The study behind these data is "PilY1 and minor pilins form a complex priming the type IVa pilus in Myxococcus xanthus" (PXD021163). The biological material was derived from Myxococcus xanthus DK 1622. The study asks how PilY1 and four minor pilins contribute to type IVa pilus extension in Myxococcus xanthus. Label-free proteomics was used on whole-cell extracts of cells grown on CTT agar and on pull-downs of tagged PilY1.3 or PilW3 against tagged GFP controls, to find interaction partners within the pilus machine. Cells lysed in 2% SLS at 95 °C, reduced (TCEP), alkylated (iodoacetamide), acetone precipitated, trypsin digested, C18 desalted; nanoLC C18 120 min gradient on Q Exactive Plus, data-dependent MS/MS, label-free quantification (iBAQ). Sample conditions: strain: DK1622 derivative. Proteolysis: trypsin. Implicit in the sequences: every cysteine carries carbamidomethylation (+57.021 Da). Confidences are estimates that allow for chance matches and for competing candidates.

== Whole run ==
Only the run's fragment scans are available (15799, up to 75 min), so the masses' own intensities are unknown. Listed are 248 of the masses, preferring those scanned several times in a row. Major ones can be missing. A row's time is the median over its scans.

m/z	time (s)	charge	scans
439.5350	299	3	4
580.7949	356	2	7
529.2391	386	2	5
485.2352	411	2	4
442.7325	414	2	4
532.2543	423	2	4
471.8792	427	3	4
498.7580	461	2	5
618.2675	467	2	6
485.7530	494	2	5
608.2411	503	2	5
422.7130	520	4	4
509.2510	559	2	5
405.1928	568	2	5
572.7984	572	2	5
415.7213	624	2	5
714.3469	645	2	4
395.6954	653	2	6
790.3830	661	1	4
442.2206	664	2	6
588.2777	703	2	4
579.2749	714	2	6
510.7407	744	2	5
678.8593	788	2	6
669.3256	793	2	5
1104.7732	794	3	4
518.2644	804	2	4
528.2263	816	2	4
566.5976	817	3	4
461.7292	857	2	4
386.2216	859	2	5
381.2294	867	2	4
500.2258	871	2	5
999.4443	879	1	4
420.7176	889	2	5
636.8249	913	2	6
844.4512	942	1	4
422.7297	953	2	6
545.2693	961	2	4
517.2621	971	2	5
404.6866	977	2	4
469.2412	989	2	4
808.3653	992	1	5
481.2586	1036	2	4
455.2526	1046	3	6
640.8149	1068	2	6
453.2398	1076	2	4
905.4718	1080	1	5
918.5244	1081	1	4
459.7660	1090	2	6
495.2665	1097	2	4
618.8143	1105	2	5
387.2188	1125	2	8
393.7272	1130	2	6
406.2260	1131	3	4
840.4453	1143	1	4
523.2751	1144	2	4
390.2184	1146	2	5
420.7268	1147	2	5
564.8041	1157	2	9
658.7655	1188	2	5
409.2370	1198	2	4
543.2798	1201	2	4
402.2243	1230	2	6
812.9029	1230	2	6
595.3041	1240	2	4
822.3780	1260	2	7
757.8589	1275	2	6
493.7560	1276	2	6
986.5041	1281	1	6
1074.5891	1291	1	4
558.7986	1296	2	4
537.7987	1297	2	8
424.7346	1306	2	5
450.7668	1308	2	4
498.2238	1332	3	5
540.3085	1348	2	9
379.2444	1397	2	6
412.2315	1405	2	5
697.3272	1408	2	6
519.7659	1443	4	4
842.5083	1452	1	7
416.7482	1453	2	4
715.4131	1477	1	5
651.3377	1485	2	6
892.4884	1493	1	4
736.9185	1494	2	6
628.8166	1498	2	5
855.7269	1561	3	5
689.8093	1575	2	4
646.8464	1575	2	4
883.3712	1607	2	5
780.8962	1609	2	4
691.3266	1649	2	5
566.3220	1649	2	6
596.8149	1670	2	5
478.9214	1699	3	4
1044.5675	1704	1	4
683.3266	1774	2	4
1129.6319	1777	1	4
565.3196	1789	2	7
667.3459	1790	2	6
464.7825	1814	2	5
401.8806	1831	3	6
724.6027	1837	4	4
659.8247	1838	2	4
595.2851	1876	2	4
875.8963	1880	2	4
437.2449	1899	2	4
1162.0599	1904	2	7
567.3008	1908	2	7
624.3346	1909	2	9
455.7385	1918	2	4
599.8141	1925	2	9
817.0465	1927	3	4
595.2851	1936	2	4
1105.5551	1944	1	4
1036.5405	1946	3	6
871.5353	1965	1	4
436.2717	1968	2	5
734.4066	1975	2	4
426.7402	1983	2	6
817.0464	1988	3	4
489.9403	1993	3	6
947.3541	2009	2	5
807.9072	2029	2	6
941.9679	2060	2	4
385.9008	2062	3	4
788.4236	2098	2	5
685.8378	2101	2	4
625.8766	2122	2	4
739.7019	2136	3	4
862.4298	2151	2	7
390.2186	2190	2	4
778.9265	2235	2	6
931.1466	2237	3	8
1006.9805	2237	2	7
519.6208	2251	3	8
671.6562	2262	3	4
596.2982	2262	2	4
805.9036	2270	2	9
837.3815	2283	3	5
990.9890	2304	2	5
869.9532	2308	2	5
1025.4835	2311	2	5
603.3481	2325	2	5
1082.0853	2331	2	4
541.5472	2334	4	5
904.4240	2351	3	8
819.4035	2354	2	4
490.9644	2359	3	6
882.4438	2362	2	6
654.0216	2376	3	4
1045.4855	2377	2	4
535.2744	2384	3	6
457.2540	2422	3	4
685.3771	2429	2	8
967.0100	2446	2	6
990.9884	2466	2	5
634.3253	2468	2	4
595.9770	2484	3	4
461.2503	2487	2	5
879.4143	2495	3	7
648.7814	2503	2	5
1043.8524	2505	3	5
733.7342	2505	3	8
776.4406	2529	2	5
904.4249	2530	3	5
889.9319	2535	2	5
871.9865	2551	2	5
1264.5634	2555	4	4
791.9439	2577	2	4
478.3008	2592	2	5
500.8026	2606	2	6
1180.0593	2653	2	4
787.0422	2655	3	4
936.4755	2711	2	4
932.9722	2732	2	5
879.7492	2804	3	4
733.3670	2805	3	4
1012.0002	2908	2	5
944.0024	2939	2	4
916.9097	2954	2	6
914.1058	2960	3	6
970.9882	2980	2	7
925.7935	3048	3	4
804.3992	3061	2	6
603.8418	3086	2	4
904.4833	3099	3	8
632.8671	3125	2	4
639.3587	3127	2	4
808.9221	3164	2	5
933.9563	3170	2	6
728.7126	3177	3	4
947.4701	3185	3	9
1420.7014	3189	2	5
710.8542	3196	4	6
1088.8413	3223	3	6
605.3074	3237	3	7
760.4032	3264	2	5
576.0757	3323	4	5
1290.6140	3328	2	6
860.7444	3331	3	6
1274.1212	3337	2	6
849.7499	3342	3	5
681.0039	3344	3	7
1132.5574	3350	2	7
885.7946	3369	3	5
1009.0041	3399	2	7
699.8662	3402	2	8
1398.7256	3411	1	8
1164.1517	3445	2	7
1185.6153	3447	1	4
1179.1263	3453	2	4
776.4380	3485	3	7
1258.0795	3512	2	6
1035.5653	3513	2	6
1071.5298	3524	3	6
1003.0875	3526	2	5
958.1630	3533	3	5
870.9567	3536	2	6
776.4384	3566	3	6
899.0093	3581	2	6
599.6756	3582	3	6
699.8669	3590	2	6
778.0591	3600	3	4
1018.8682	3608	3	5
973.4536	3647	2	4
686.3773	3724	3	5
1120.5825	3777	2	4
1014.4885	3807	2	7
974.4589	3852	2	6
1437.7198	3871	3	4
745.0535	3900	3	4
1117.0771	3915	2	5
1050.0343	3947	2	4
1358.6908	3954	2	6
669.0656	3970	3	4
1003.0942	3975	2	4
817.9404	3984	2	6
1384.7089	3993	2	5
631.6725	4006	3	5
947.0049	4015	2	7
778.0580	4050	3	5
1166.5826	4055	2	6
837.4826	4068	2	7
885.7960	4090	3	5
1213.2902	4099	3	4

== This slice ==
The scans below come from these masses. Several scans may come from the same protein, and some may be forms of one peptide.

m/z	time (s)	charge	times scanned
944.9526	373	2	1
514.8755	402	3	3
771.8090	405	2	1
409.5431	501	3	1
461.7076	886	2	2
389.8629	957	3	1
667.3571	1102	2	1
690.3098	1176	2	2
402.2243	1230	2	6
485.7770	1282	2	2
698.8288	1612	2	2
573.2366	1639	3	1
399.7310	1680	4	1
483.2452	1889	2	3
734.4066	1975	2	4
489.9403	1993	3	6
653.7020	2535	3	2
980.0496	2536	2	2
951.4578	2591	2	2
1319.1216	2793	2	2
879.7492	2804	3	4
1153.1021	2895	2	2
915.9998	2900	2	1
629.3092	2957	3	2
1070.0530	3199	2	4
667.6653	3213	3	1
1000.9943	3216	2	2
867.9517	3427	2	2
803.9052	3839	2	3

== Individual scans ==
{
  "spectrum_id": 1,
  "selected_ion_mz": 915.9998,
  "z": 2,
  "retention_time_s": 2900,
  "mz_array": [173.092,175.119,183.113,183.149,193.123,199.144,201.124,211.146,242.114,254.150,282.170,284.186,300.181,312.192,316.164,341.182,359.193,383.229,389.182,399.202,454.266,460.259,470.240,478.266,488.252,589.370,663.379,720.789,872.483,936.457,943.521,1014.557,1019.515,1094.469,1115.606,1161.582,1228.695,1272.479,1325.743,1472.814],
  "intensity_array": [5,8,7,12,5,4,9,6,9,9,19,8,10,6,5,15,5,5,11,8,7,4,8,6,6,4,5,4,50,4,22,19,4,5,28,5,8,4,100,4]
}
Peptide matches:
  VTASFPITAAPGETVTLR	secure
Source protein: Membrane protein insertase YidC (yidC, Q1CVG1)
Peak identities: y1 at 175.119; y5 at 589.370; y8 at 872.483; y9 at 943.521; y10 at 1014.557; y11 at 1115.606; y12 at 1228.695; y13 at 1325.743; y13^2 at 663.379; y14 at 1472.814; b2 at 201.124; b4 at 359.193; b2-18 at 183.113; b3-18 at 254.150; b4-18 at 341.182; b5-18 at 488.252; internal TA at 173.092; internal PI-28 at 183.149; internal PI at 211.146; internal PIT at 312.192; internal PITA at 383.229; internal PITAA at 454.266

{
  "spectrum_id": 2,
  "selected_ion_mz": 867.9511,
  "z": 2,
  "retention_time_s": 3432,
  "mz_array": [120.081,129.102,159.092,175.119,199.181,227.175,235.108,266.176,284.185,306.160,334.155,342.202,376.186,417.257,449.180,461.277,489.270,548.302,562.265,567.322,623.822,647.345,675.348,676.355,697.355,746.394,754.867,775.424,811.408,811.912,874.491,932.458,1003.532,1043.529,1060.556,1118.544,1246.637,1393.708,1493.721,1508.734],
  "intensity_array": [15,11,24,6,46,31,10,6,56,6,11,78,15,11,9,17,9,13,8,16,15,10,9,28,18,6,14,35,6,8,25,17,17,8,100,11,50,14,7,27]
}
Peptide matches:
  ILDFWGEVVQMNRK	secure
Source protein: Patatin-like phospholipase family protein (MXAN_4295, Q1D4F3)
Peak identities: y3 at 417.257; y4 at 548.302; y5 at 676.355; y6 at 775.424; y7 at 874.491; y8 at 1003.532; y9 at 1060.556; y10 at 1246.637; y10^2 at 623.822; y11 at 1393.708; y11^2 at 697.355; y12 at 1508.734; y12^2 at 754.867; y13^2 at 811.408; b2 at 227.175; b3 at 342.202; b4 at 489.270; b5 at 675.348; y1-18 at 129.102; y9-17 at 1043.529; a2 at 199.181; a4 at 461.277; internal FW-28 at 306.160; internal FW at 334.155; internal LDF at 376.186; internal DFW at 449.180; internal LDFW at 562.265; imm F at 120.081; imm W at 159.092; y13^2 isotope at 811.912

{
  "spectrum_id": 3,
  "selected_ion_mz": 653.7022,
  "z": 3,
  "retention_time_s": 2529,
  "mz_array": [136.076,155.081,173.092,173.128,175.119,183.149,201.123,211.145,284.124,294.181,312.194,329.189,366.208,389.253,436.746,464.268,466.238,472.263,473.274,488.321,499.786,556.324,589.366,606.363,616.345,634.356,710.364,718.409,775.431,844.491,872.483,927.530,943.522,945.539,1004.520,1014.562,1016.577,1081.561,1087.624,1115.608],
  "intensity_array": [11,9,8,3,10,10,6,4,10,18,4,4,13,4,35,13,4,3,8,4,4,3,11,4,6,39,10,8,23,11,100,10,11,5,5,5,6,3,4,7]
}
Relative to scan 1, this peptide measures about 128.10 Da heavier. The peaks in common include scan 1's y1, y5, y8, y9, y10 and y11.
Peptide matches:
  KVTASFPITAAPGETVTLR	secure
Source protein: Membrane protein insertase YidC (yidC, Q1CVG1)
Peak identities: y1 at 175.119; y3 at 389.253; y4 at 488.321; y5 at 589.366; y6 at 718.409; y7 at 775.431; y8 at 872.483; y8^2 at 436.746; y9 at 943.522; y9^2 at 472.263; y10 at 1014.562; y11 at 1115.608; b6 at 634.356; b7^2 at 366.208; b8 at 844.491; b9 at 945.539; b9^2 at 473.274; b10 at 1016.577; b11 at 1087.624; b2-17 at 211.145; b3-17 at 312.194; b6-18 at 616.345; b9-18 at 927.530; b9-18^2 at 464.268; b10-18^2 at 499.786; a6 at 606.363; internal PG at 155.081; internal TA at 173.092; internal VT-28 at 173.128; internal VT at 201.123; internal PGE at 284.124

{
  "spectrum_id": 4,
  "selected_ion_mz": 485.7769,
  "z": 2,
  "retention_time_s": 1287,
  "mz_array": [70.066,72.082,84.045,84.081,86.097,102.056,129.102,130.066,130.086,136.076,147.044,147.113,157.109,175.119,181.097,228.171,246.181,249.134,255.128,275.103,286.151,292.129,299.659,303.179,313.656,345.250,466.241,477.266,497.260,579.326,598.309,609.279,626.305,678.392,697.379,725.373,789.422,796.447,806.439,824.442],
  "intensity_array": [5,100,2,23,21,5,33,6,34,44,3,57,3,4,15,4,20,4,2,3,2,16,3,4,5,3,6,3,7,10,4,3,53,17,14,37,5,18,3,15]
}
Peptide matches:
  RGPWEVVK	secure
Source protein: Membrane protein insertase YidC (yidC, Q1CVG1)
Peak identities: y1 at 147.113; y2 at 246.181; y3 at 345.250; b4 at 497.260; b4^2 at 249.134; b5 at 626.305; b5^2 at 313.656; b6 at 725.373; b7 at 824.442; y1-18 at 129.102; y1-17 at 130.086; y2-18 at 228.171; b5-17 at 609.279; a5 at 598.309; a6 at 697.379; a7 at 796.447; p-17^2 at 477.266; imm P at 70.066; imm V at 72.082; imm E-18 at 84.045; imm K-17 at 84.081; imm E at 102.056
Another precursor seems to contribute: YQVIYGAR (2+), giving y1 at 175.119; b2 at 292.129; y3 at 303.179; y4 at 466.241; y5 at 579.326; y6 at 678.392

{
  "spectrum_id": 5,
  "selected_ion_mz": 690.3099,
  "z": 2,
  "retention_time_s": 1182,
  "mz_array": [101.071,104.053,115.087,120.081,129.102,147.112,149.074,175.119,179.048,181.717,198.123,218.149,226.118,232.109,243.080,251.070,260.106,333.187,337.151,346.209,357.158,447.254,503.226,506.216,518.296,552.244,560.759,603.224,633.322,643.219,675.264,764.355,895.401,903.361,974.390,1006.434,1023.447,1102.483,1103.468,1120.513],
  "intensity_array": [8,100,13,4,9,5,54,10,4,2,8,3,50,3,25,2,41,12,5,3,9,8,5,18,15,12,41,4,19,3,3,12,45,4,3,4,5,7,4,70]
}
Peptide matches:
  MQPQMMDATQAK	secure
Source protein: Membrane protein insertase YidC (yidC, Q1CVG1)
Peak identities: y1 at 147.112; y2 at 218.149; y3 at 346.209; y4 at 447.254; y5 at 518.296; y6 at 633.322; y7 at 764.355; y8 at 895.401; y9 at 1023.447; y10 at 1120.513; y10^2 at 560.759; b2 at 260.106; b3 at 357.158; y1-18 at 129.102; y9-17 at 1006.434; y9-18^2 at 503.226; y10-17^2 at 552.244; b2-17 at 243.080; a2 at 232.109; internal QP-28 at 198.123; internal QP at 226.118; internal PQMMD at 603.224; imm Q at 101.071; imm M at 104.053

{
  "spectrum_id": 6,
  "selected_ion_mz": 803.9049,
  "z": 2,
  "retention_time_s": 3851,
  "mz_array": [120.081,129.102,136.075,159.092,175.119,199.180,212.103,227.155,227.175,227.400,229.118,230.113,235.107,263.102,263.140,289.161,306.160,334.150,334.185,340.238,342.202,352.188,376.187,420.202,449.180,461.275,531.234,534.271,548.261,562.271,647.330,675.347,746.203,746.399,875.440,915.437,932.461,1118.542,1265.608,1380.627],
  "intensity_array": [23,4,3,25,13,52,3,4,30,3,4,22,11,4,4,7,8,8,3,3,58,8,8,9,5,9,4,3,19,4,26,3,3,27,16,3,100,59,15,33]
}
Relative to scan 2, this peptide measures about 128.09 Da lighter. Recurring here: that scan's b2, b3 and b5. Moved by the same mass: scan 2's y3 to 289.161 (y2 here), y4 to 420.202 (y3 here), y5 to 548.261 (y4 here), y6 to 647.330 (y5 here), y7 to 746.399 (y6 here).
Peptide matches:
  ILDFWGEVVQMNR	secure
Source protein: Patatin-like phospholipase family protein (MXAN_4295, Q1D4F3)
Peak identities: y1 at 175.119; y2 at 289.161; y3 at 420.202; y4 at 548.261; y5 at 647.330; y6 at 746.399; y7 at 875.440; y8 at 932.461; y9 at 1118.542; y10 at 1265.608; y11 at 1380.627; b2 at 227.175; b3 at 342.202; b5 at 675.347; y4-17 at 531.234; y8-17 at 915.437; a2 at 199.180; internal LD at 229.118; internal DF-28 at 235.107; internal DF at 263.102; internal LDF at 376.187; internal DFW at 449.180; imm F at 120.081; imm W at 159.092

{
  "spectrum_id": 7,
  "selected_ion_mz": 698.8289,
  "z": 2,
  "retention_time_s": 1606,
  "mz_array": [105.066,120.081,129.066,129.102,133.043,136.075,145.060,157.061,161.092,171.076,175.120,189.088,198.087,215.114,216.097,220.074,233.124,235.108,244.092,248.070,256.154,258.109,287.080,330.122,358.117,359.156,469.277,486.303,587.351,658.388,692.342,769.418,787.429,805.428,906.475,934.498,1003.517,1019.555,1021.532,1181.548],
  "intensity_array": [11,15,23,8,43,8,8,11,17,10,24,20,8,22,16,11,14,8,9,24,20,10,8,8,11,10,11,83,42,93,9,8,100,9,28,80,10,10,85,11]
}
Peptide matches:
  AGSCSFEATPTLR	secure
Source protein: Membrane protein insertase YidC (yidC, Q1CVG1)
Peak identities: y1 at 175.120; y4 at 486.303; y5 at 587.351; y6 at 658.388; y7 at 787.429; y8 at 934.498; y9 at 1021.532; b2 at 129.066; b3 at 216.097; y4-17 at 469.277; y7-18 at 769.418; y9-18 at 1003.517; b3-18 at 198.087; b4-18 at 358.117; internal GS at 145.060; internal SC-28 at 220.074; internal SF at 235.108; internal SC at 248.070; imm F at 120.081; imm C(cam) at 133.043

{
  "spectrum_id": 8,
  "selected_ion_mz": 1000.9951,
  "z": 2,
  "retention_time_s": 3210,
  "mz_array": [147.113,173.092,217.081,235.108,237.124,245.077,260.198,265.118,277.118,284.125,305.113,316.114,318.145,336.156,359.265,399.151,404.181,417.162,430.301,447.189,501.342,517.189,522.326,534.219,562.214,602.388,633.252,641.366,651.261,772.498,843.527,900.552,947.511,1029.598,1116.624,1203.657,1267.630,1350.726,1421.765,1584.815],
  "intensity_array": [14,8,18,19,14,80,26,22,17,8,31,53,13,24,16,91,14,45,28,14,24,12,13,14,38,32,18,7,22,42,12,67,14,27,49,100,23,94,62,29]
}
Peptide matches:
  DEATYAFSSEGAGLTAAVLK	secure
Source protein: Membrane protein insertase YidC (yidC, Q1CVG1)
Peak identities: y1 at 147.113; y2 at 260.198; y3 at 359.265; y4 at 430.301; y5 at 501.342; y6 at 602.388; y8 at 772.498; y9 at 843.527; y10 at 900.552; y11 at 1029.598; y12 at 1116.624; y13 at 1203.657; y14 at 1350.726; y15 at 1421.765; y16 at 1584.815; b2 at 245.077; b3 at 316.114; b4 at 417.162; b6 at 651.261; b4-18 at 399.151; b5-18 at 562.214; b6-18 at 633.252; a2 at 217.081; internal AT at 173.092; internal YA at 235.108; internal TY-28 at 237.124; internal TY at 265.118; internal ATY-18 at 318.145; internal ATY at 336.156

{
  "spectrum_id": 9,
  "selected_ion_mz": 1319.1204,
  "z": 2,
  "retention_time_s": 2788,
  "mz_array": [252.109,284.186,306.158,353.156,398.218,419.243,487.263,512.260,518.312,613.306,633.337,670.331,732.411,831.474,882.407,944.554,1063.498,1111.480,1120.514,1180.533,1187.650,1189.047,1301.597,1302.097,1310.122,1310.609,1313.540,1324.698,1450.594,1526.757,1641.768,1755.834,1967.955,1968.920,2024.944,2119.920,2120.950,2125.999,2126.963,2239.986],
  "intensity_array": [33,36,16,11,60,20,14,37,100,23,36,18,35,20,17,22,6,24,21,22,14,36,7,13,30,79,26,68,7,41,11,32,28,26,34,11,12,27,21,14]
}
Peptide matches:
  IFHNTGPDNDSDHNELVVDVLMR	secure
Source protein: Patatin-like phospholipase family protein (MXAN_4295, Q1D4F3)
Peak identities: y2 at 306.158; y3 at 419.243; y4 at 518.312; y5 at 633.337; y6 at 732.411; y7 at 831.474; y8 at 944.554; y10 at 1187.650; y11 at 1324.698; y13 at 1526.757; y14 at 1641.768; y15 at 1755.834; y18 at 2024.944; y19 at 2125.999; y19^2 at 1063.498; y20 at 2239.986; y20^2 at 1120.514; y21^2 at 1189.047; b3 at 398.218; b4 at 512.260; b5 at 613.306; b6 at 670.331; b8 at 882.407; b10 at 1111.480; b12 at 1313.540; b13 at 1450.594; b19 at 2119.920; y21-17^2 at 1180.533; p-18^2 at 1310.122; p-17^2 at 1310.609; internal HN at 252.109; internal HNT at 353.156

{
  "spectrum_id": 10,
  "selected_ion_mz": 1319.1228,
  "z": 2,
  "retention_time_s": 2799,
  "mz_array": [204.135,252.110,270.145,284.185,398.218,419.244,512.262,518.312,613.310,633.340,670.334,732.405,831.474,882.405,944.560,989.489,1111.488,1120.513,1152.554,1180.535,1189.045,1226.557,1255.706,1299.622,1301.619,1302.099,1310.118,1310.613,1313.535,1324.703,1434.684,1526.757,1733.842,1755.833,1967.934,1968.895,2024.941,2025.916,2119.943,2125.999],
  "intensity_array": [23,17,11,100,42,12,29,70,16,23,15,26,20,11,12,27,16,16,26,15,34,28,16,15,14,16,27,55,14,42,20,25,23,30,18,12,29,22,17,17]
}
Same precursor as scan 9 and at about the same time. Shared peaks include that scan's y8, y11, y13, y15, y18, y19, y20^2 and y21^2.
Peptide matches:
  IFHNTGPDNDSDHNELVVDVLMR	secure
Source protein: Patatin-like phospholipase family protein (MXAN_4295, Q1D4F3)
Peak identities: y3 at 419.244; y4 at 518.312; y5 at 633.340; y6 at 732.405; y7 at 831.474; y8 at 944.560; y11 at 1324.703; y13 at 1526.757; y15 at 1755.833; y17 at 1967.934; y18 at 2024.941; y19 at 2125.999; y20^2 at 1120.513; y21^2 at 1189.045; b3 at 398.218; b4 at 512.262; b5 at 613.310; b6 at 670.334; b8 at 882.405; b10 at 1111.488; b12 at 1313.535; b19 at 2119.943; y21-17^2 at 1180.535; p-18^2 at 1310.118; p-17^2 at 1310.613; internal HN at 252.110

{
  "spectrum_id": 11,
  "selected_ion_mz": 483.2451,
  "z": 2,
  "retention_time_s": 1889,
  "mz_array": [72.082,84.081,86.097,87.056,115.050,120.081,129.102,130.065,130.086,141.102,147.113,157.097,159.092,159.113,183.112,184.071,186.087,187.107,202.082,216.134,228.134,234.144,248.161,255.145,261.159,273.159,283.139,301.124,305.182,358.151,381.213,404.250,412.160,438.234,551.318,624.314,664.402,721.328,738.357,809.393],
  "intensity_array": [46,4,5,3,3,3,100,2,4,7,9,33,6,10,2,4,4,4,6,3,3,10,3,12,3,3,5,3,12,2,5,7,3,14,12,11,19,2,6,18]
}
Peptide matches:
  GVANWGFSK	secure
Source protein: Patatin-like phospholipase family protein (MXAN_4295, Q1D4F3)
Peak identities: y1 at 147.113; y2 at 234.144; y3 at 381.213; y4 at 438.234; y5 at 624.314; y6 at 738.357; y7 at 809.393; b2 at 157.097; b3 at 228.134; y1-17 at 130.086; y2-18 at 216.134; y6-17 at 721.328; a2 at 129.102; internal AN at 186.087; internal NWG at 358.151; imm V at 72.082; imm K-17 at 84.081; imm N at 87.056; imm F at 120.081; imm W at 159.092
Another precursor seems to contribute: GGSVLFVGTK (2+), giving b2 at 115.050; b3 at 202.082; y2 at 248.161; y3 at 305.182; y4 at 404.250; y5 at 551.318; y6 at 664.402

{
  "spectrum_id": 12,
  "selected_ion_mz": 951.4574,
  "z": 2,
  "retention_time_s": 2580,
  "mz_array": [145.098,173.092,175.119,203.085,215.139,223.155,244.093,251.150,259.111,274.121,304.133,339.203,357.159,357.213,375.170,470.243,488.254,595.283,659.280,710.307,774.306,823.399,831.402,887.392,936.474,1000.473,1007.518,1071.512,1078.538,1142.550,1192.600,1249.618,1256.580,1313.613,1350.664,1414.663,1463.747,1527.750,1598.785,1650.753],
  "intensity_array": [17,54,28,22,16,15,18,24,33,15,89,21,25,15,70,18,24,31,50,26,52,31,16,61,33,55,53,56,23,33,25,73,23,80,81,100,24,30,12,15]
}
Peptide matches:
  TAMALTGNAALLDSSYM[Oxidation]R	secure
Source protein: Patatin-like phospholipase family protein (MXAN_4295, Q1D4F3)
Peak identities: y1 at 175.119; y5 at 659.280; y6 at 774.306; y7 at 887.392; y8 at 1000.473; y9 at 1071.512; y10 at 1142.550; y12 at 1313.613; y13 at 1414.663; y14 at 1527.750; y15 at 1598.785; b2 at 173.092; b3 at 304.133; b4 at 375.170; b5 at 488.254; b9 at 831.402; y5-64 at 595.283; y6-64 at 710.307; y7-64 at 823.399; y8-64 at 936.474; y9-64 at 1007.518; y11-64 at 1192.600; y12-64 at 1249.618; y13-64 at 1350.664; y14-64 at 1463.747; b4-18 at 357.159; b5-18 at 470.243; a2 at 145.098; internal AM at 203.085; internal LT at 215.139; internal AMA at 274.121

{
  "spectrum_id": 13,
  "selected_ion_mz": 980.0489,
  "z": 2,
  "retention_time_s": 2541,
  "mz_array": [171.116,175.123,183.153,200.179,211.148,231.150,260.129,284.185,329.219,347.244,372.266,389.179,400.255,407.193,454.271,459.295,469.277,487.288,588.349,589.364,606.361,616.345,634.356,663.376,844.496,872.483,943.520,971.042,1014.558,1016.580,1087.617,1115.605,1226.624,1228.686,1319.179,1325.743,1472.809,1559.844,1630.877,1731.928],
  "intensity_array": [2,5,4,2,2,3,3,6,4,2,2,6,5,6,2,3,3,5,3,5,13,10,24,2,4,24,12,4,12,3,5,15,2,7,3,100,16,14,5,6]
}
Same neutral mass as scan 3, at another charge and at about the same time. The peaks in common include scan 3's b8, b10, b11, y5, y8, y9, y10 and y11.
Peptide matches:
  KVTASFPITAAPGETVTLR	secure
Source protein: Membrane protein insertase YidC (yidC, Q1CVG1)
Peak identities: y5 at 589.364; y8 at 872.483; y9 at 943.520; y10 at 1014.558; y11 at 1115.605; y12 at 1228.686; y13 at 1325.743; y13^2 at 663.376; y14 at 1472.809; y15 at 1559.844; y16 at 1630.877; y17 at 1731.928; b3 at 329.219; b4 at 400.255; b5 at 487.288; b6 at 634.356; b8 at 844.496; b10 at 1016.580; b11 at 1087.617; b5-18 at 469.277; b6-18 at 616.345; a5 at 459.295; a6 at 606.361; p-18^2 at 971.042; internal TASF at 407.193

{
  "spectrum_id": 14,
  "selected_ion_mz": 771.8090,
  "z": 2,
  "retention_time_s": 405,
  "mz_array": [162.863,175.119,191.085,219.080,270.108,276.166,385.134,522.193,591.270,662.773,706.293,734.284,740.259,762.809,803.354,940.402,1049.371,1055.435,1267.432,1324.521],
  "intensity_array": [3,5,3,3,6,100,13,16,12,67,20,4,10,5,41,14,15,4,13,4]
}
Peptide matches:
  MSPGDDHPDAEDTR	secure
Source protein: Membrane protein insertase YidC (yidC, Q1CVG1)
Peak identities: y1 at 175.119; y2 at 276.166; y5 at 591.270; y6 at 706.293; y7 at 803.354; y8 at 940.402; y9 at 1055.435; y12 at 1324.521; y12^2 at 662.773; b2 at 219.080; b7 at 740.259; b12 at 1267.432; a2 at 191.085; p-18^2 at 762.809; internal PGD at 270.108; internal PGDD at 385.134; internal PGDDH at 522.193

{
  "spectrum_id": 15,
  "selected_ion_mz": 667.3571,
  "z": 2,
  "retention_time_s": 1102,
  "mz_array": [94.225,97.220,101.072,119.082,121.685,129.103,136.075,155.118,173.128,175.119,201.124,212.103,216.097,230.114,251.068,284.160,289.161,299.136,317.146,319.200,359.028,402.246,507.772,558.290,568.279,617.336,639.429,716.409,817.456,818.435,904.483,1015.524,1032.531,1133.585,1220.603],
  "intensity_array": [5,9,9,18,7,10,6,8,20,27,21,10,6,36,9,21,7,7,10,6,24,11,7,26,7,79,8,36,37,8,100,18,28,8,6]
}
Peptide matches:
  LSTQSTVSQLNR	secure
Source protein: Patatin-like phospholipase family protein (MXAN_4295, Q1D4F3)
Peak identities: y1 at 175.119; y2 at 289.161; y3 at 402.246; y5 at 617.336; y6 at 716.409; y7 at 817.456; y8 at 904.483; y9 at 1032.531; y10 at 1133.585; y11 at 1220.603; b2 at 201.124; y9-17 at 1015.524; y9-18^2 at 507.772; y10-18^2 at 558.290; b3-18 at 284.160; a2 at 173.128; internal TQ-18 at 212.103; internal QS at 216.097; internal TQ at 230.114; internal STQ-18 at 299.136; internal STQ at 317.146; imm Q at 101.072

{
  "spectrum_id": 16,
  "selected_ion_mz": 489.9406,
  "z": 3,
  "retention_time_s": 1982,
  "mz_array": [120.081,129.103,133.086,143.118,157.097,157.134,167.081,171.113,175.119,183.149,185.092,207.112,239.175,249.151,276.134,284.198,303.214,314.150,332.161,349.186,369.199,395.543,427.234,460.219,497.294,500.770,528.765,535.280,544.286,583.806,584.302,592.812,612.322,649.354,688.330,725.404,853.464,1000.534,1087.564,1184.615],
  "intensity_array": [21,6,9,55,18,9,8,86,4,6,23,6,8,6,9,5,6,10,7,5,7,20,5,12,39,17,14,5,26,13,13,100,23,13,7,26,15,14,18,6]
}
Peptide matches:
  VALPSFQLDGHRK	secure
Source protein: Patatin-like phospholipase family protein (MXAN_4295, Q1D4F3)
Peak identities: y2 at 303.214; y4 at 497.294; y4^2 at 249.151; y5 at 612.322; y6 at 725.404; y7 at 853.464; y7^2 at 427.234; y8 at 1000.534; y8^2 at 500.770; y9 at 1087.564; y9^2 at 544.286; y10 at 1184.615; y10^2 at 592.812; y10^3 at 395.543; y11^2 at 649.354; b2 at 171.113; b3 at 284.198; y1-18 at 129.103; y9-18^2 at 535.280; y10-18^2 at 583.806; y10-17^2 at 584.302; a2 at 143.118; internal PS-28 at 157.097; internal PS-18 at 167.081; internal PS at 185.092; internal FQ at 276.134; internal PSF-18 at 314.150; internal PSF at 332.161; internal PSFQ at 460.219; internal PSFQLD at 688.330; imm F at 120.081

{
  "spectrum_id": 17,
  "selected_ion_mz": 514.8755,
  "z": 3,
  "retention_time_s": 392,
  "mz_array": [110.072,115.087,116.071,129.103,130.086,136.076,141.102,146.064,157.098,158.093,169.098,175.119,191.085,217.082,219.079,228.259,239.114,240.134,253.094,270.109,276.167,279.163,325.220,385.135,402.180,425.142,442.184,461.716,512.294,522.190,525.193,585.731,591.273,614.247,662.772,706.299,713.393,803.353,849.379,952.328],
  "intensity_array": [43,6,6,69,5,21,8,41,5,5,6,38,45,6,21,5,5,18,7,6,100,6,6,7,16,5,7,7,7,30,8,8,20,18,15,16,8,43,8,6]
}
The same neutral mass as scan 14, in a different charge state and at about the same time. The peaks in common include that scan's b2, y1, y2, y5, y6, y7 and y12^2.
Peptide matches:
  MSPGDDHPDAEDTR	secure
Source protein: Membrane protein insertase YidC (yidC, Q1CVG1)
Peak identities: y1 at 175.119; y2 at 276.167; y5 at 591.273; y6 at 706.299; y7 at 803.353; y7^2 at 402.180; y10^2 at 585.731; y11^2 at 614.247; y12^2 at 662.772; y12^3 at 442.184; b2 at 219.079; y1-17 at 158.093; a2 at 191.085; internal DT at 217.082; internal DH at 253.094; internal PGD at 270.109; internal PGDD at 385.135; internal GDDH at 425.142; internal PGDDH at 522.190; imm H at 110.072

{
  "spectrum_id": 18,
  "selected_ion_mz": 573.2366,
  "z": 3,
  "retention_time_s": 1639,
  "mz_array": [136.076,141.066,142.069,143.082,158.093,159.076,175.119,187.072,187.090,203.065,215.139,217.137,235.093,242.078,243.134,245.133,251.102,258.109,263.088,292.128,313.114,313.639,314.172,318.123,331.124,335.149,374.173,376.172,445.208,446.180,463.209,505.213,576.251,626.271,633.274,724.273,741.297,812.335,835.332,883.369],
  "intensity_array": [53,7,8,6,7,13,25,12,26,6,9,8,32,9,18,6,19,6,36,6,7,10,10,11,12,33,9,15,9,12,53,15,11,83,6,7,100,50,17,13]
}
Peptide matches:
  MMLEAGSDAADYQCR	secure
Source protein: Patatin-like phospholipase family protein (MXAN_4295, Q1D4F3)
Peak identities: y1 at 175.119; y2 at 335.149; y3 at 463.209; y4 at 626.271; y4^2 at 313.639; y5 at 741.297; y6 at 812.335; y7 at 883.369; b2 at 263.088; b3 at 376.172; b4 at 505.213; b5 at 576.251; b6 at 633.274; b8 at 835.332; y1-17 at 158.093; y2-17 at 318.123; y3-17 at 446.180; y5-17 at 724.273; a2 at 235.093; internal AA at 143.082; internal DA-28 at 159.076; internal DA at 187.072; internal SD at 203.065; internal LE-28 at 215.139; internal ML-28 at 217.137; internal LE at 243.134; internal ML at 245.133; internal EAG at 258.109; internal YQ at 292.128; internal LEA at 314.172; internal AGSD at 331.124; internal MLE at 374.173; internal MLEA at 445.208; imm Y at 136.076

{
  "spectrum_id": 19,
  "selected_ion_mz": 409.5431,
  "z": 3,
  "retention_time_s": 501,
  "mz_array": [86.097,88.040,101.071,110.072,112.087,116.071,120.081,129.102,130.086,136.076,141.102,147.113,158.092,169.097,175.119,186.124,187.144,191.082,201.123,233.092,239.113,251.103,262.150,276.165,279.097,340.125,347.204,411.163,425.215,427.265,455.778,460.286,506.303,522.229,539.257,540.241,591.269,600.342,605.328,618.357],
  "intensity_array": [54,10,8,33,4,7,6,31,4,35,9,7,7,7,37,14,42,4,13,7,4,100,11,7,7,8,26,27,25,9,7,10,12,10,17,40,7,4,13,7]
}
Peptide matches:
  HSDAPTGTIATR	secure
Source protein: Di-haem cytochrome-c peroxidase (MXAN_7213, Q1CW97)
Peak identities: y1 at 175.119; y2 at 276.165; y3 at 347.204; y4 at 460.286; y6 at 618.357; b3 at 340.125; b4 at 411.163; y1-17 at 158.092; y6-18 at 600.342; imm L/I at 86.097; imm D at 88.040; imm H at 110.072; imm R-17 at 112.087

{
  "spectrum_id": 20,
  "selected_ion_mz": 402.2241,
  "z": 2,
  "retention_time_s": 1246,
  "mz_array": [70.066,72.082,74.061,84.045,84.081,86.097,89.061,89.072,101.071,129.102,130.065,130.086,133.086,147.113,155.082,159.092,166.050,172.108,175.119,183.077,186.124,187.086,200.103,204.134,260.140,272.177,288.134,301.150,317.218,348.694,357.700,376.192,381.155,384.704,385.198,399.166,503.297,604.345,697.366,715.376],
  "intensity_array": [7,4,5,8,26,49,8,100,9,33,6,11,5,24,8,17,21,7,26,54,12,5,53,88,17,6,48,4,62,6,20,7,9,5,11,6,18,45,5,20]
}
Peptide matches:
  AQTWLGK	uncertain
  AQTWIGK	uncertain
Source protein: Patatin-like phospholipase family protein (MXAN_4295, Q1D4F3)
Peak identities for the first candidate: y1 at 147.113; y2 at 204.134; y3 at 317.218; y4 at 503.297; y5 at 604.345; b2 at 200.103; b3 at 301.150; y1-18 at 129.102; y1-17 at 130.086; y2-18 at 186.124; y6-17 at 715.376; y6-18^2 at 357.700; b2-17 at 183.077; a2 at 172.108; internal TW-28 at 260.140; internal TW at 288.134; imm T at 74.061; imm Q-17 at 84.045; imm K-17 at 84.081; imm L/I at 86.097; imm Q at 101.071; imm W at 159.092

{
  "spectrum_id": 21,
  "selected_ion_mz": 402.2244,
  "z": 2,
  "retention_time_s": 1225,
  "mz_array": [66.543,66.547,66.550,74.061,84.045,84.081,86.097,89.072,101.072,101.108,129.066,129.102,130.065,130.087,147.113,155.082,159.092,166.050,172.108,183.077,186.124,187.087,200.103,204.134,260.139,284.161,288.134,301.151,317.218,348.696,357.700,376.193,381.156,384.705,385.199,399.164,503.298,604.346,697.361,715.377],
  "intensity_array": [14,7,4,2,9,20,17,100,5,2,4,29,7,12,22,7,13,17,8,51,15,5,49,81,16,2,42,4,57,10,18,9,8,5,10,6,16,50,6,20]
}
Peptide matches:
  AQTWLGK	uncertain
  AQTWIGK	uncertain
Source protein: Patatin-like phospholipase family protein (MXAN_4295, Q1D4F3)
Peak identities for the first candidate: y1 at 147.113; y2 at 204.134; y3 at 317.218; y4 at 503.298; y5 at 604.346; b2 at 200.103; b3 at 301.151; y1-18 at 129.102; y1-17 at 130.087; y2-18 at 186.124; y6-17 at 715.377; y6-18^2 at 357.700; b2-17 at 183.077; a2 at 172.108; internal TW-28 at 260.139; internal TW at 288.134; imm T at 74.061; imm Q-17 at 84.045; imm K-17 at 84.081; imm L/I at 86.097; imm Q at 101.072; imm K at 101.108; imm W at 159.092

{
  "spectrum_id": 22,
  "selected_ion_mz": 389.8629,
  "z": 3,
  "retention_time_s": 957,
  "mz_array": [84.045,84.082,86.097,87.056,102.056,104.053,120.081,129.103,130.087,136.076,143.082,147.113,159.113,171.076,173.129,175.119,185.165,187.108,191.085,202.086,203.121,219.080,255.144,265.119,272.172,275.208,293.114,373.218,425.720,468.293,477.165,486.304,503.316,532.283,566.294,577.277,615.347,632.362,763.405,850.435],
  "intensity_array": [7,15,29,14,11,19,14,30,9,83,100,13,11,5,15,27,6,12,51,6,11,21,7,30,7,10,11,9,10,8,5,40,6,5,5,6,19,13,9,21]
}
Peptide matches:
  SMVSMEEVKK	secure
Source protein: Membrane protein insertase YidC (yidC, Q1CVG1)
Peak identities: y1 at 147.113; y2 at 275.208; y4 at 503.316; y5 at 632.362; y6 at 763.405; y7 at 850.435; y7^2 at 425.720; b2 at 219.080; y1-18 at 129.103; y1-17 at 130.087; a2 at 191.085; internal SMEE at 477.165; imm E-18 at 84.045; imm K-17 at 84.082; imm E at 102.056; imm M at 104.053

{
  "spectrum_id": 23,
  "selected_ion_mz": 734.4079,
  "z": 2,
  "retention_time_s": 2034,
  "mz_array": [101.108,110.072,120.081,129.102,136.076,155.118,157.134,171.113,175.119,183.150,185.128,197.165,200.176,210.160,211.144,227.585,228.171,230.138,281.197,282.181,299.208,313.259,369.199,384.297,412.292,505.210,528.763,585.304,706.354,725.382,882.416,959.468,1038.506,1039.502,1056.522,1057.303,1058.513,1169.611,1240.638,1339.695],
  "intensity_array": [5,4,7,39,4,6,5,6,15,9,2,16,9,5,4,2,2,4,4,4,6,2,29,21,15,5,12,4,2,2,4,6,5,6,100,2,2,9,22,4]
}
Peptide matches:
  KVALPSFQLDGHR	secure
Source protein: Patatin-like phospholipase family protein (MXAN_4295, Q1D4F3)
Peak identities: y1 at 175.119; y3 at 369.199; y8 at 959.468; y9 at 1056.522; y9^2 at 528.763; y10 at 1169.611; y10^2 at 585.304; y11 at 1240.638; b2 at 228.171; b3 at 299.208; b4 at 412.292; y9-18 at 1038.506; y9-17 at 1039.502; b2-18 at 210.160; b2-17 at 211.144; b3-18 at 281.197; b3-17 at 282.181; a1 at 101.108; a2 at 200.176; a4 at 384.297; internal AL-28 at 157.134; internal VA at 171.113; internal AL at 185.128; imm H at 110.072; imm F at 120.081

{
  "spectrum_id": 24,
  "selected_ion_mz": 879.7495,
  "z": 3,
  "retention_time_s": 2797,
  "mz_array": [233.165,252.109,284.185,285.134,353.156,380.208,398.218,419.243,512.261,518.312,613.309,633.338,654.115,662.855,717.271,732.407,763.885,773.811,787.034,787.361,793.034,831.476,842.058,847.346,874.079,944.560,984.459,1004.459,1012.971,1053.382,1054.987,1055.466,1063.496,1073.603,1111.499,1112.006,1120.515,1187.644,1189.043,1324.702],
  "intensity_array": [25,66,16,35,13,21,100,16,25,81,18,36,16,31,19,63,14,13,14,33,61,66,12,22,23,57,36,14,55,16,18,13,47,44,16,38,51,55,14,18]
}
Same neutral mass as scan 9, at another charge and at about the same time. Recurring here: that scan's y6, y7, y8, y10, y11, y19^2, y20^2 and y21^2.
Peptide matches:
  IFHNTGPDNDSDHNELVVDVLMR	secure
Source protein: Patatin-like phospholipase family protein (MXAN_4295, Q1D4F3)
Peak identities: y3 at 419.243; y4 at 518.312; y5 at 633.338; y6 at 732.407; y7 at 831.476; y8 at 944.560; y9 at 1073.603; y10 at 1187.644; y11 at 1324.702; y11^2 at 662.855; y13^2 at 763.885; y17^2 at 984.459; y18^2 at 1012.971; y19^2 at 1063.496; y20^2 at 1120.515; y21^2 at 1189.043; y21^3 at 793.034; y22^3 at 842.058; b3 at 398.218; b4 at 512.261; b5 at 613.309; b15^2 at 847.346; y18-17^2 at 1004.459; y19-17^2 at 1054.987; y20-17^2 at 1112.006; b3-18 at 380.208; b14-18^2 at 773.811; a2 at 233.165; p-17^3 at 874.079; internal HN at 252.109; internal FH at 285.134; internal HNT at 353.156

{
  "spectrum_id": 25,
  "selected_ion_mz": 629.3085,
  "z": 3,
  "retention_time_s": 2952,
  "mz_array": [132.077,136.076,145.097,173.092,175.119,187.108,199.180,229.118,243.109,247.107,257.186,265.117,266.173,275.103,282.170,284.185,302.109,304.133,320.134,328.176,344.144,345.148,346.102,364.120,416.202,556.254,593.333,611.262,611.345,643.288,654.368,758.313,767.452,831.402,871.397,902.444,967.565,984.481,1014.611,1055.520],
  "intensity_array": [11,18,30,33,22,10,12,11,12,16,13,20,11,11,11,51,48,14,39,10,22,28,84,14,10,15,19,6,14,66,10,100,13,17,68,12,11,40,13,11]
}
Compared with scan 12, the neutral mass is about 16.00 Da lighter. Recurring here: that scan's b2, b3, b9 and y1. Moved by the same mass: that scan's y5 to 643.288, y6 to 758.313, y7 to 871.397, y8 to 984.481, y9 to 1055.520.
Peptide matches:
  TAMALTGNAALLDSSYMR	secure
Source protein: Patatin-like phospholipase family protein (MXAN_4295, Q1D4F3)
Peak identities: y1 at 175.119; y4 at 556.254; y5 at 643.288; y6 at 758.313; y7 at 871.397; y8 at 984.481; y9 at 1055.520; b2 at 173.092; b3 at 304.133; b9 at 831.402; b10 at 902.444; a2 at 145.097; internal LD at 229.118; internal GNA at 243.109; imm Y at 136.076

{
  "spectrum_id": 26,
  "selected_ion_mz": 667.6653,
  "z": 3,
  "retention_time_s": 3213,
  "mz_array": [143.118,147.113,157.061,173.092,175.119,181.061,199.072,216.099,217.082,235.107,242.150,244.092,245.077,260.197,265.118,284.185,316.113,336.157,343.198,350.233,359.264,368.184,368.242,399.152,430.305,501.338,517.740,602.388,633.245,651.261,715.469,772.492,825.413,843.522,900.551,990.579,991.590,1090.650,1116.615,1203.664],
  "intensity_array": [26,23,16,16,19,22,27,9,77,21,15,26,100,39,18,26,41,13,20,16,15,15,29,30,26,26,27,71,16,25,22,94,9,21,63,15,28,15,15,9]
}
Same neutral mass as scan 8, in a different charge state and at about the same time. Shared peaks include that scan's y4, y5, y6, y8, y9, y10, y12 and y13.
Peptide matches:
  DEATYAFSSEGAGLTAAVLK	secure
Source protein: Membrane protein insertase YidC (yidC, Q1CVG1)
Peak identities: y1 at 147.113; y2 at 260.197; y3 at 359.264; y4 at 430.305; y5 at 501.338; y6 at 602.388; y7 at 715.469; y8 at 772.492; y9 at 843.522; y10 at 900.551; y12 at 1116.615; y13 at 1203.664; b2 at 245.077; b3 at 316.113; b6 at 651.261; b4-18 at 399.152; b6-18 at 633.245; a2 at 217.082; internal AT at 173.092; internal YA at 235.107; internal AGL at 242.150; internal TY at 265.118; internal ATY at 336.157; internal AGLT at 343.198

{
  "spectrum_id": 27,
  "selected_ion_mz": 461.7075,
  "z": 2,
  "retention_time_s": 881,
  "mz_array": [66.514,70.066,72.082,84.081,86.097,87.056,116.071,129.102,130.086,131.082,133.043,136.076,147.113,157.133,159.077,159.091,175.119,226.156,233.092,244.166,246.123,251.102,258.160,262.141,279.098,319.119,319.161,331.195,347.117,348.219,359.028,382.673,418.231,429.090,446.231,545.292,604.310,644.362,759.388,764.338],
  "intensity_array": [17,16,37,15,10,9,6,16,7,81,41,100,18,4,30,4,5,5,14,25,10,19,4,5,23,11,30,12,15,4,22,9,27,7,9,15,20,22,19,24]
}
Peptide matches:
  SACWVGDK	secure
Source protein: Membrane protein insertase YidC (yidC, Q1CVG1)
Peak identities: y1 at 147.113; y2 at 262.141; y3 at 319.161; y4 at 418.231; y5 at 604.310; y6 at 764.338; y6^2 at 382.673; b2 at 159.077; y1-18 at 129.102; y1-17 at 130.086; a2 at 131.082; imm V at 72.082; imm K-17 at 84.081; imm C(cam) at 133.043; imm W at 159.091
Another precursor seems to contribute: YDVVDSPK (2+), giving y2 at 244.166; b2 at 279.098; y3 at 331.195; y5 at 545.292; y6 at 644.362; y7 at 759.388

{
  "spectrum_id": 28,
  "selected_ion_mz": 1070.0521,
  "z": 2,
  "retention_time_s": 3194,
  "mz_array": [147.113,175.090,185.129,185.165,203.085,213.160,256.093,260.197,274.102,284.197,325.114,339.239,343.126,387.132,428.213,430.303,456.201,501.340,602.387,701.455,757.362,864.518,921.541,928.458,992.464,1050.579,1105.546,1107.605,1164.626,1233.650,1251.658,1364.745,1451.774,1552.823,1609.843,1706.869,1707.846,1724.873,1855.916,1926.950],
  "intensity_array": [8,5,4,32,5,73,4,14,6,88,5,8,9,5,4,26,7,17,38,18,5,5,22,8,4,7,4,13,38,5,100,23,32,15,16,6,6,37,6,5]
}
Peptide matches:
  VLAMDGTSISGGEGYVTAGLLK	secure
Source protein: Patatin-like phospholipase family protein (MXAN_4295, Q1D4F3)
Peak identities: y1 at 147.113; y2 at 260.197; y4 at 430.303; y5 at 501.340; y6 at 602.387; y7 at 701.455; y8 at 864.518; y9 at 921.541; y10 at 1050.579; y11 at 1107.605; y12 at 1164.626; y13 at 1251.658; y14 at 1364.745; y15 at 1451.774; y16 at 1552.823; y17 at 1609.843; y18 at 1724.873; y19 at 1855.916; y19^2 at 928.458; y20 at 1926.950; b2 at 213.160; b3 at 284.197; y13-18 at 1233.650; y18-18 at 1706.869; y18-17 at 1707.846; b8-18 at 757.362; a2 at 185.165; internal AM-28 at 175.090; internal LA at 185.129; internal AM at 203.085; internal DGT-18 at 256.093; internal DGT at 274.102

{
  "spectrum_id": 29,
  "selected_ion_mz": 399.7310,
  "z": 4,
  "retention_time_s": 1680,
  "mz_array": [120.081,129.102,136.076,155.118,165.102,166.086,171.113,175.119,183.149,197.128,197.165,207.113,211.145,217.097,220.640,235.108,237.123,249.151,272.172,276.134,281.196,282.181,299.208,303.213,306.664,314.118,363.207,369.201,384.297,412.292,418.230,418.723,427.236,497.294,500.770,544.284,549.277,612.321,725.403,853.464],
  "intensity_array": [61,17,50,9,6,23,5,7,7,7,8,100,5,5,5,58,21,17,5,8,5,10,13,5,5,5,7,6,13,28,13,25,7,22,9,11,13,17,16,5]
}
Relative to scan 23, the neutral mass is about 128.09 Da heavier. Shared peaks include scan 23's b3 and b4. Moved by the same mass: scan 23's y1 to 303.213 (y2 here), y3 to 497.294 (y4 here).
Peptide matches:
  KVALPSFQLDGHRK	secure
Source protein: Patatin-like phospholipase family protein (MXAN_4295, Q1D4F3)
Peak identities: y2 at 303.213; y3^2 at 220.640; y4 at 497.294; y4^2 at 249.151; y5 at 612.321; y5^2 at 306.664; y6 at 725.403; y6^2 at 363.207; y7 at 853.464; y7^2 at 427.236; y8^2 at 500.770; y9^2 at 544.284; b3 at 299.208; b4 at 412.292; y1-18 at 129.102; y7-18^2 at 418.230; y7-17^2 at 418.723; b2-17 at 211.145; b3-18 at 281.196; b3-17 at 282.181; a4 at 384.297; internal VA at 171.113; internal SF-28 at 207.113; internal SF-18 at 217.097; internal SF at 235.108; internal FQ at 276.134; imm F at 120.081

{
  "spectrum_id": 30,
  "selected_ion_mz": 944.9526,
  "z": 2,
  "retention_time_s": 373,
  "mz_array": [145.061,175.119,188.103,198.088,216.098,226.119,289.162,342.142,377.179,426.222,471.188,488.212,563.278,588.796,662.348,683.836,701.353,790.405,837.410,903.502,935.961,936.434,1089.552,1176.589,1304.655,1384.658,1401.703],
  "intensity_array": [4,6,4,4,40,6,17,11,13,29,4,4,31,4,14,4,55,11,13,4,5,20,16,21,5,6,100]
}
Peptide matches:
  NTSGQPQSGELQVHHNR	secure
Source protein: Membrane protein insertase YidC (yidC, Q1CVG1)
Peak identities: y1 at 175.119; y2 at 289.162; y3 at 426.222; y4 at 563.278; y5 at 662.348; y6 at 790.405; y7 at 903.502; y9 at 1089.552; y10 at 1176.589; y10^2 at 588.796; y11 at 1304.655; y12 at 1401.703; y12^2 at 701.353; y15^2 at 837.410; b2 at 216.098; b5 at 488.212; y12-17 at 1384.658; b2-18 at 198.088; b4-18 at 342.142; b5-17 at 471.188; a2 at 188.103; p-18^2 at 935.961; p-17^2 at 936.434; internal SG at 145.061; internal QP at 226.119

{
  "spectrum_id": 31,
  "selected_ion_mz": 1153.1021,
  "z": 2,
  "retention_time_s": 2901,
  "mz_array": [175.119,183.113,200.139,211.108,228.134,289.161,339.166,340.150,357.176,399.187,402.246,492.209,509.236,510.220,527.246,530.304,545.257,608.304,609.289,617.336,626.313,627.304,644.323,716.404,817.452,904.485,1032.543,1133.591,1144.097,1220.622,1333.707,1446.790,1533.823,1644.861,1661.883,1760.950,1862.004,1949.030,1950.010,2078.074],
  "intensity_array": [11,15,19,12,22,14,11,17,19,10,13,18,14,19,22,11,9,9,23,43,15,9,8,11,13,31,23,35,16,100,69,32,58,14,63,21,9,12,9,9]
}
Compared with scan 15, this peptide measures about 971.49 Da heavier. Shared peaks include scan 15's y3, y5, y6, y7, y8, y9, y10 and y11.
Peptide matches:
  QVESTVQSLLSTQSTVSQLNR	secure
Source protein: Patatin-like phospholipase family protein (MXAN_4295, Q1D4F3)
Peak identities: y1 at 175.119; y2 at 289.161; y3 at 402.246; y4 at 530.304; y5 at 617.336; y6 at 716.404; y7 at 817.452; y8 at 904.485; y9 at 1032.543; y10 at 1133.591; y11 at 1220.622; y12 at 1333.707; y13 at 1446.790; y14 at 1533.823; y15 at 1661.883; y16 at 1760.950; y17 at 1862.004; y18 at 1949.030; y19 at 2078.074; b2 at 228.134; b3 at 357.176; b5 at 545.257; b6 at 644.323; y15-17 at 1644.861; b2-17 at 211.108; b3-18 at 339.166; b3-17 at 340.150; b5-18 at 527.246; b6-18 at 626.313; b6-17 at 627.304; a2 at 200.139; p-18^2 at 1144.097

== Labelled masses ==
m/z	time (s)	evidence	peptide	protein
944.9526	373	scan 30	NTSGQPQSGELQVHHNR	yidC
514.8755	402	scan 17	MSPGDDHPDAEDTR	yidC
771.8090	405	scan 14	MSPGDDHPDAEDTR	yidC
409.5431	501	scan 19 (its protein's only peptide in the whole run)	HSDAPTGTIATR	Di-haem cytochrome-c peroxidase (Q1CW97) (rests on one peptide)
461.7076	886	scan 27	SACWVGDK	yidC
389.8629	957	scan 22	SMVSMEEVKK	yidC
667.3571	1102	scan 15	LSTQSTVSQLNR	Patatin-like phospholipase family protein (Q1D4F3)
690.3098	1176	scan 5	MQPQMMDATQAK	yidC
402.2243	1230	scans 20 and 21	AQTWLGK (I or L uncertain)	Patatin-like phospholipase family protein (Q1D4F3)
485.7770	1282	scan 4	RGPWEVVK	yidC
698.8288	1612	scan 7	AGSCSFEATPTLR	yidC
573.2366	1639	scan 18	MMLEAGSDAADYQCR	Patatin-like phospholipase family protein (Q1D4F3)
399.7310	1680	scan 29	KVALPSFQLDGHRK	Patatin-like phospholipase family protein (Q1D4F3)
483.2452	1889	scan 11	GVANWGFSK	Patatin-like phospholipase family protein (Q1D4F3)
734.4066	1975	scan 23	KVALPSFQLDGHR	Patatin-like phospholipase family protein (Q1D4F3)
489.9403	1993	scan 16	VALPSFQLDGHRK	Patatin-like phospholipase family protein (Q1D4F3)
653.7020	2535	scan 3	KVTASFPITAAPGETVTLR	yidC
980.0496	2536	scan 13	KVTASFPITAAPGETVTLR	yidC
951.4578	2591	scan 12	TAMALTGNAALLDSSYM[Oxidation]R	Patatin-like phospholipase family protein (Q1D4F3)
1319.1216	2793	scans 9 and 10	IFHNTGPDNDSDHNELVVDVLMR	Patatin-like phospholipase family protein (Q1D4F3)
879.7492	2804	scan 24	IFHNTGPDNDSDHNELVVDVLMR	Patatin-like phospholipase family protein (Q1D4F3)
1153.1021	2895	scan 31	QVESTVQSLLSTQSTVSQLNR	Patatin-like phospholipase family protein (Q1D4F3)
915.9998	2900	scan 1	VTASFPITAAPGETVTLR	yidC
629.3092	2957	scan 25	TAMALTGNAALLDSSYMR	Patatin-like phospholipase family protein (Q1D4F3)
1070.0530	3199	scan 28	VLAMDGTSISGGEGYVTAGLLK	Patatin-like phospholipase family protein (Q1D4F3)
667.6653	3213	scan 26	DEATYAFSSEGAGLTAAVLK	yidC
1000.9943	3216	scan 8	DEATYAFSSEGAGLTAAVLK	yidC
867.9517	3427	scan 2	ILDFWGEVVQMNRK	Patatin-like phospholipase family protein (Q1D4F3)
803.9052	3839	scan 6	ILDFWGEVVQMNR	Patatin-like phospholipase family protein (Q1D4F3)

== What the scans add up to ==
- Scans 1, 3, 4, 5, 7, 8, 13, 14, 17, 22, 26, 27 and 30: 10 peptides of Membrane protein insertase YidC (yidC, Q1CVG1). These scans cover residues 92-111, 189-196, 215-231, 253-260, 264-277, 302-333, 421-430 and 527-538 of its 603 residues.
- Scans 2, 6, 9, 10, 11, 12, 15, 16, 18, 20, 21, 23, 24, 25, 28, 29 and 31: 13 peptides of Patatin-like phospholipase family protein (MXAN_4295, Q1D4F3). These scans cover residues 5-26, 74-87, 94-111, 130-143, 152-174, 260-268, 282-296 and 321-348 of its 359 residues.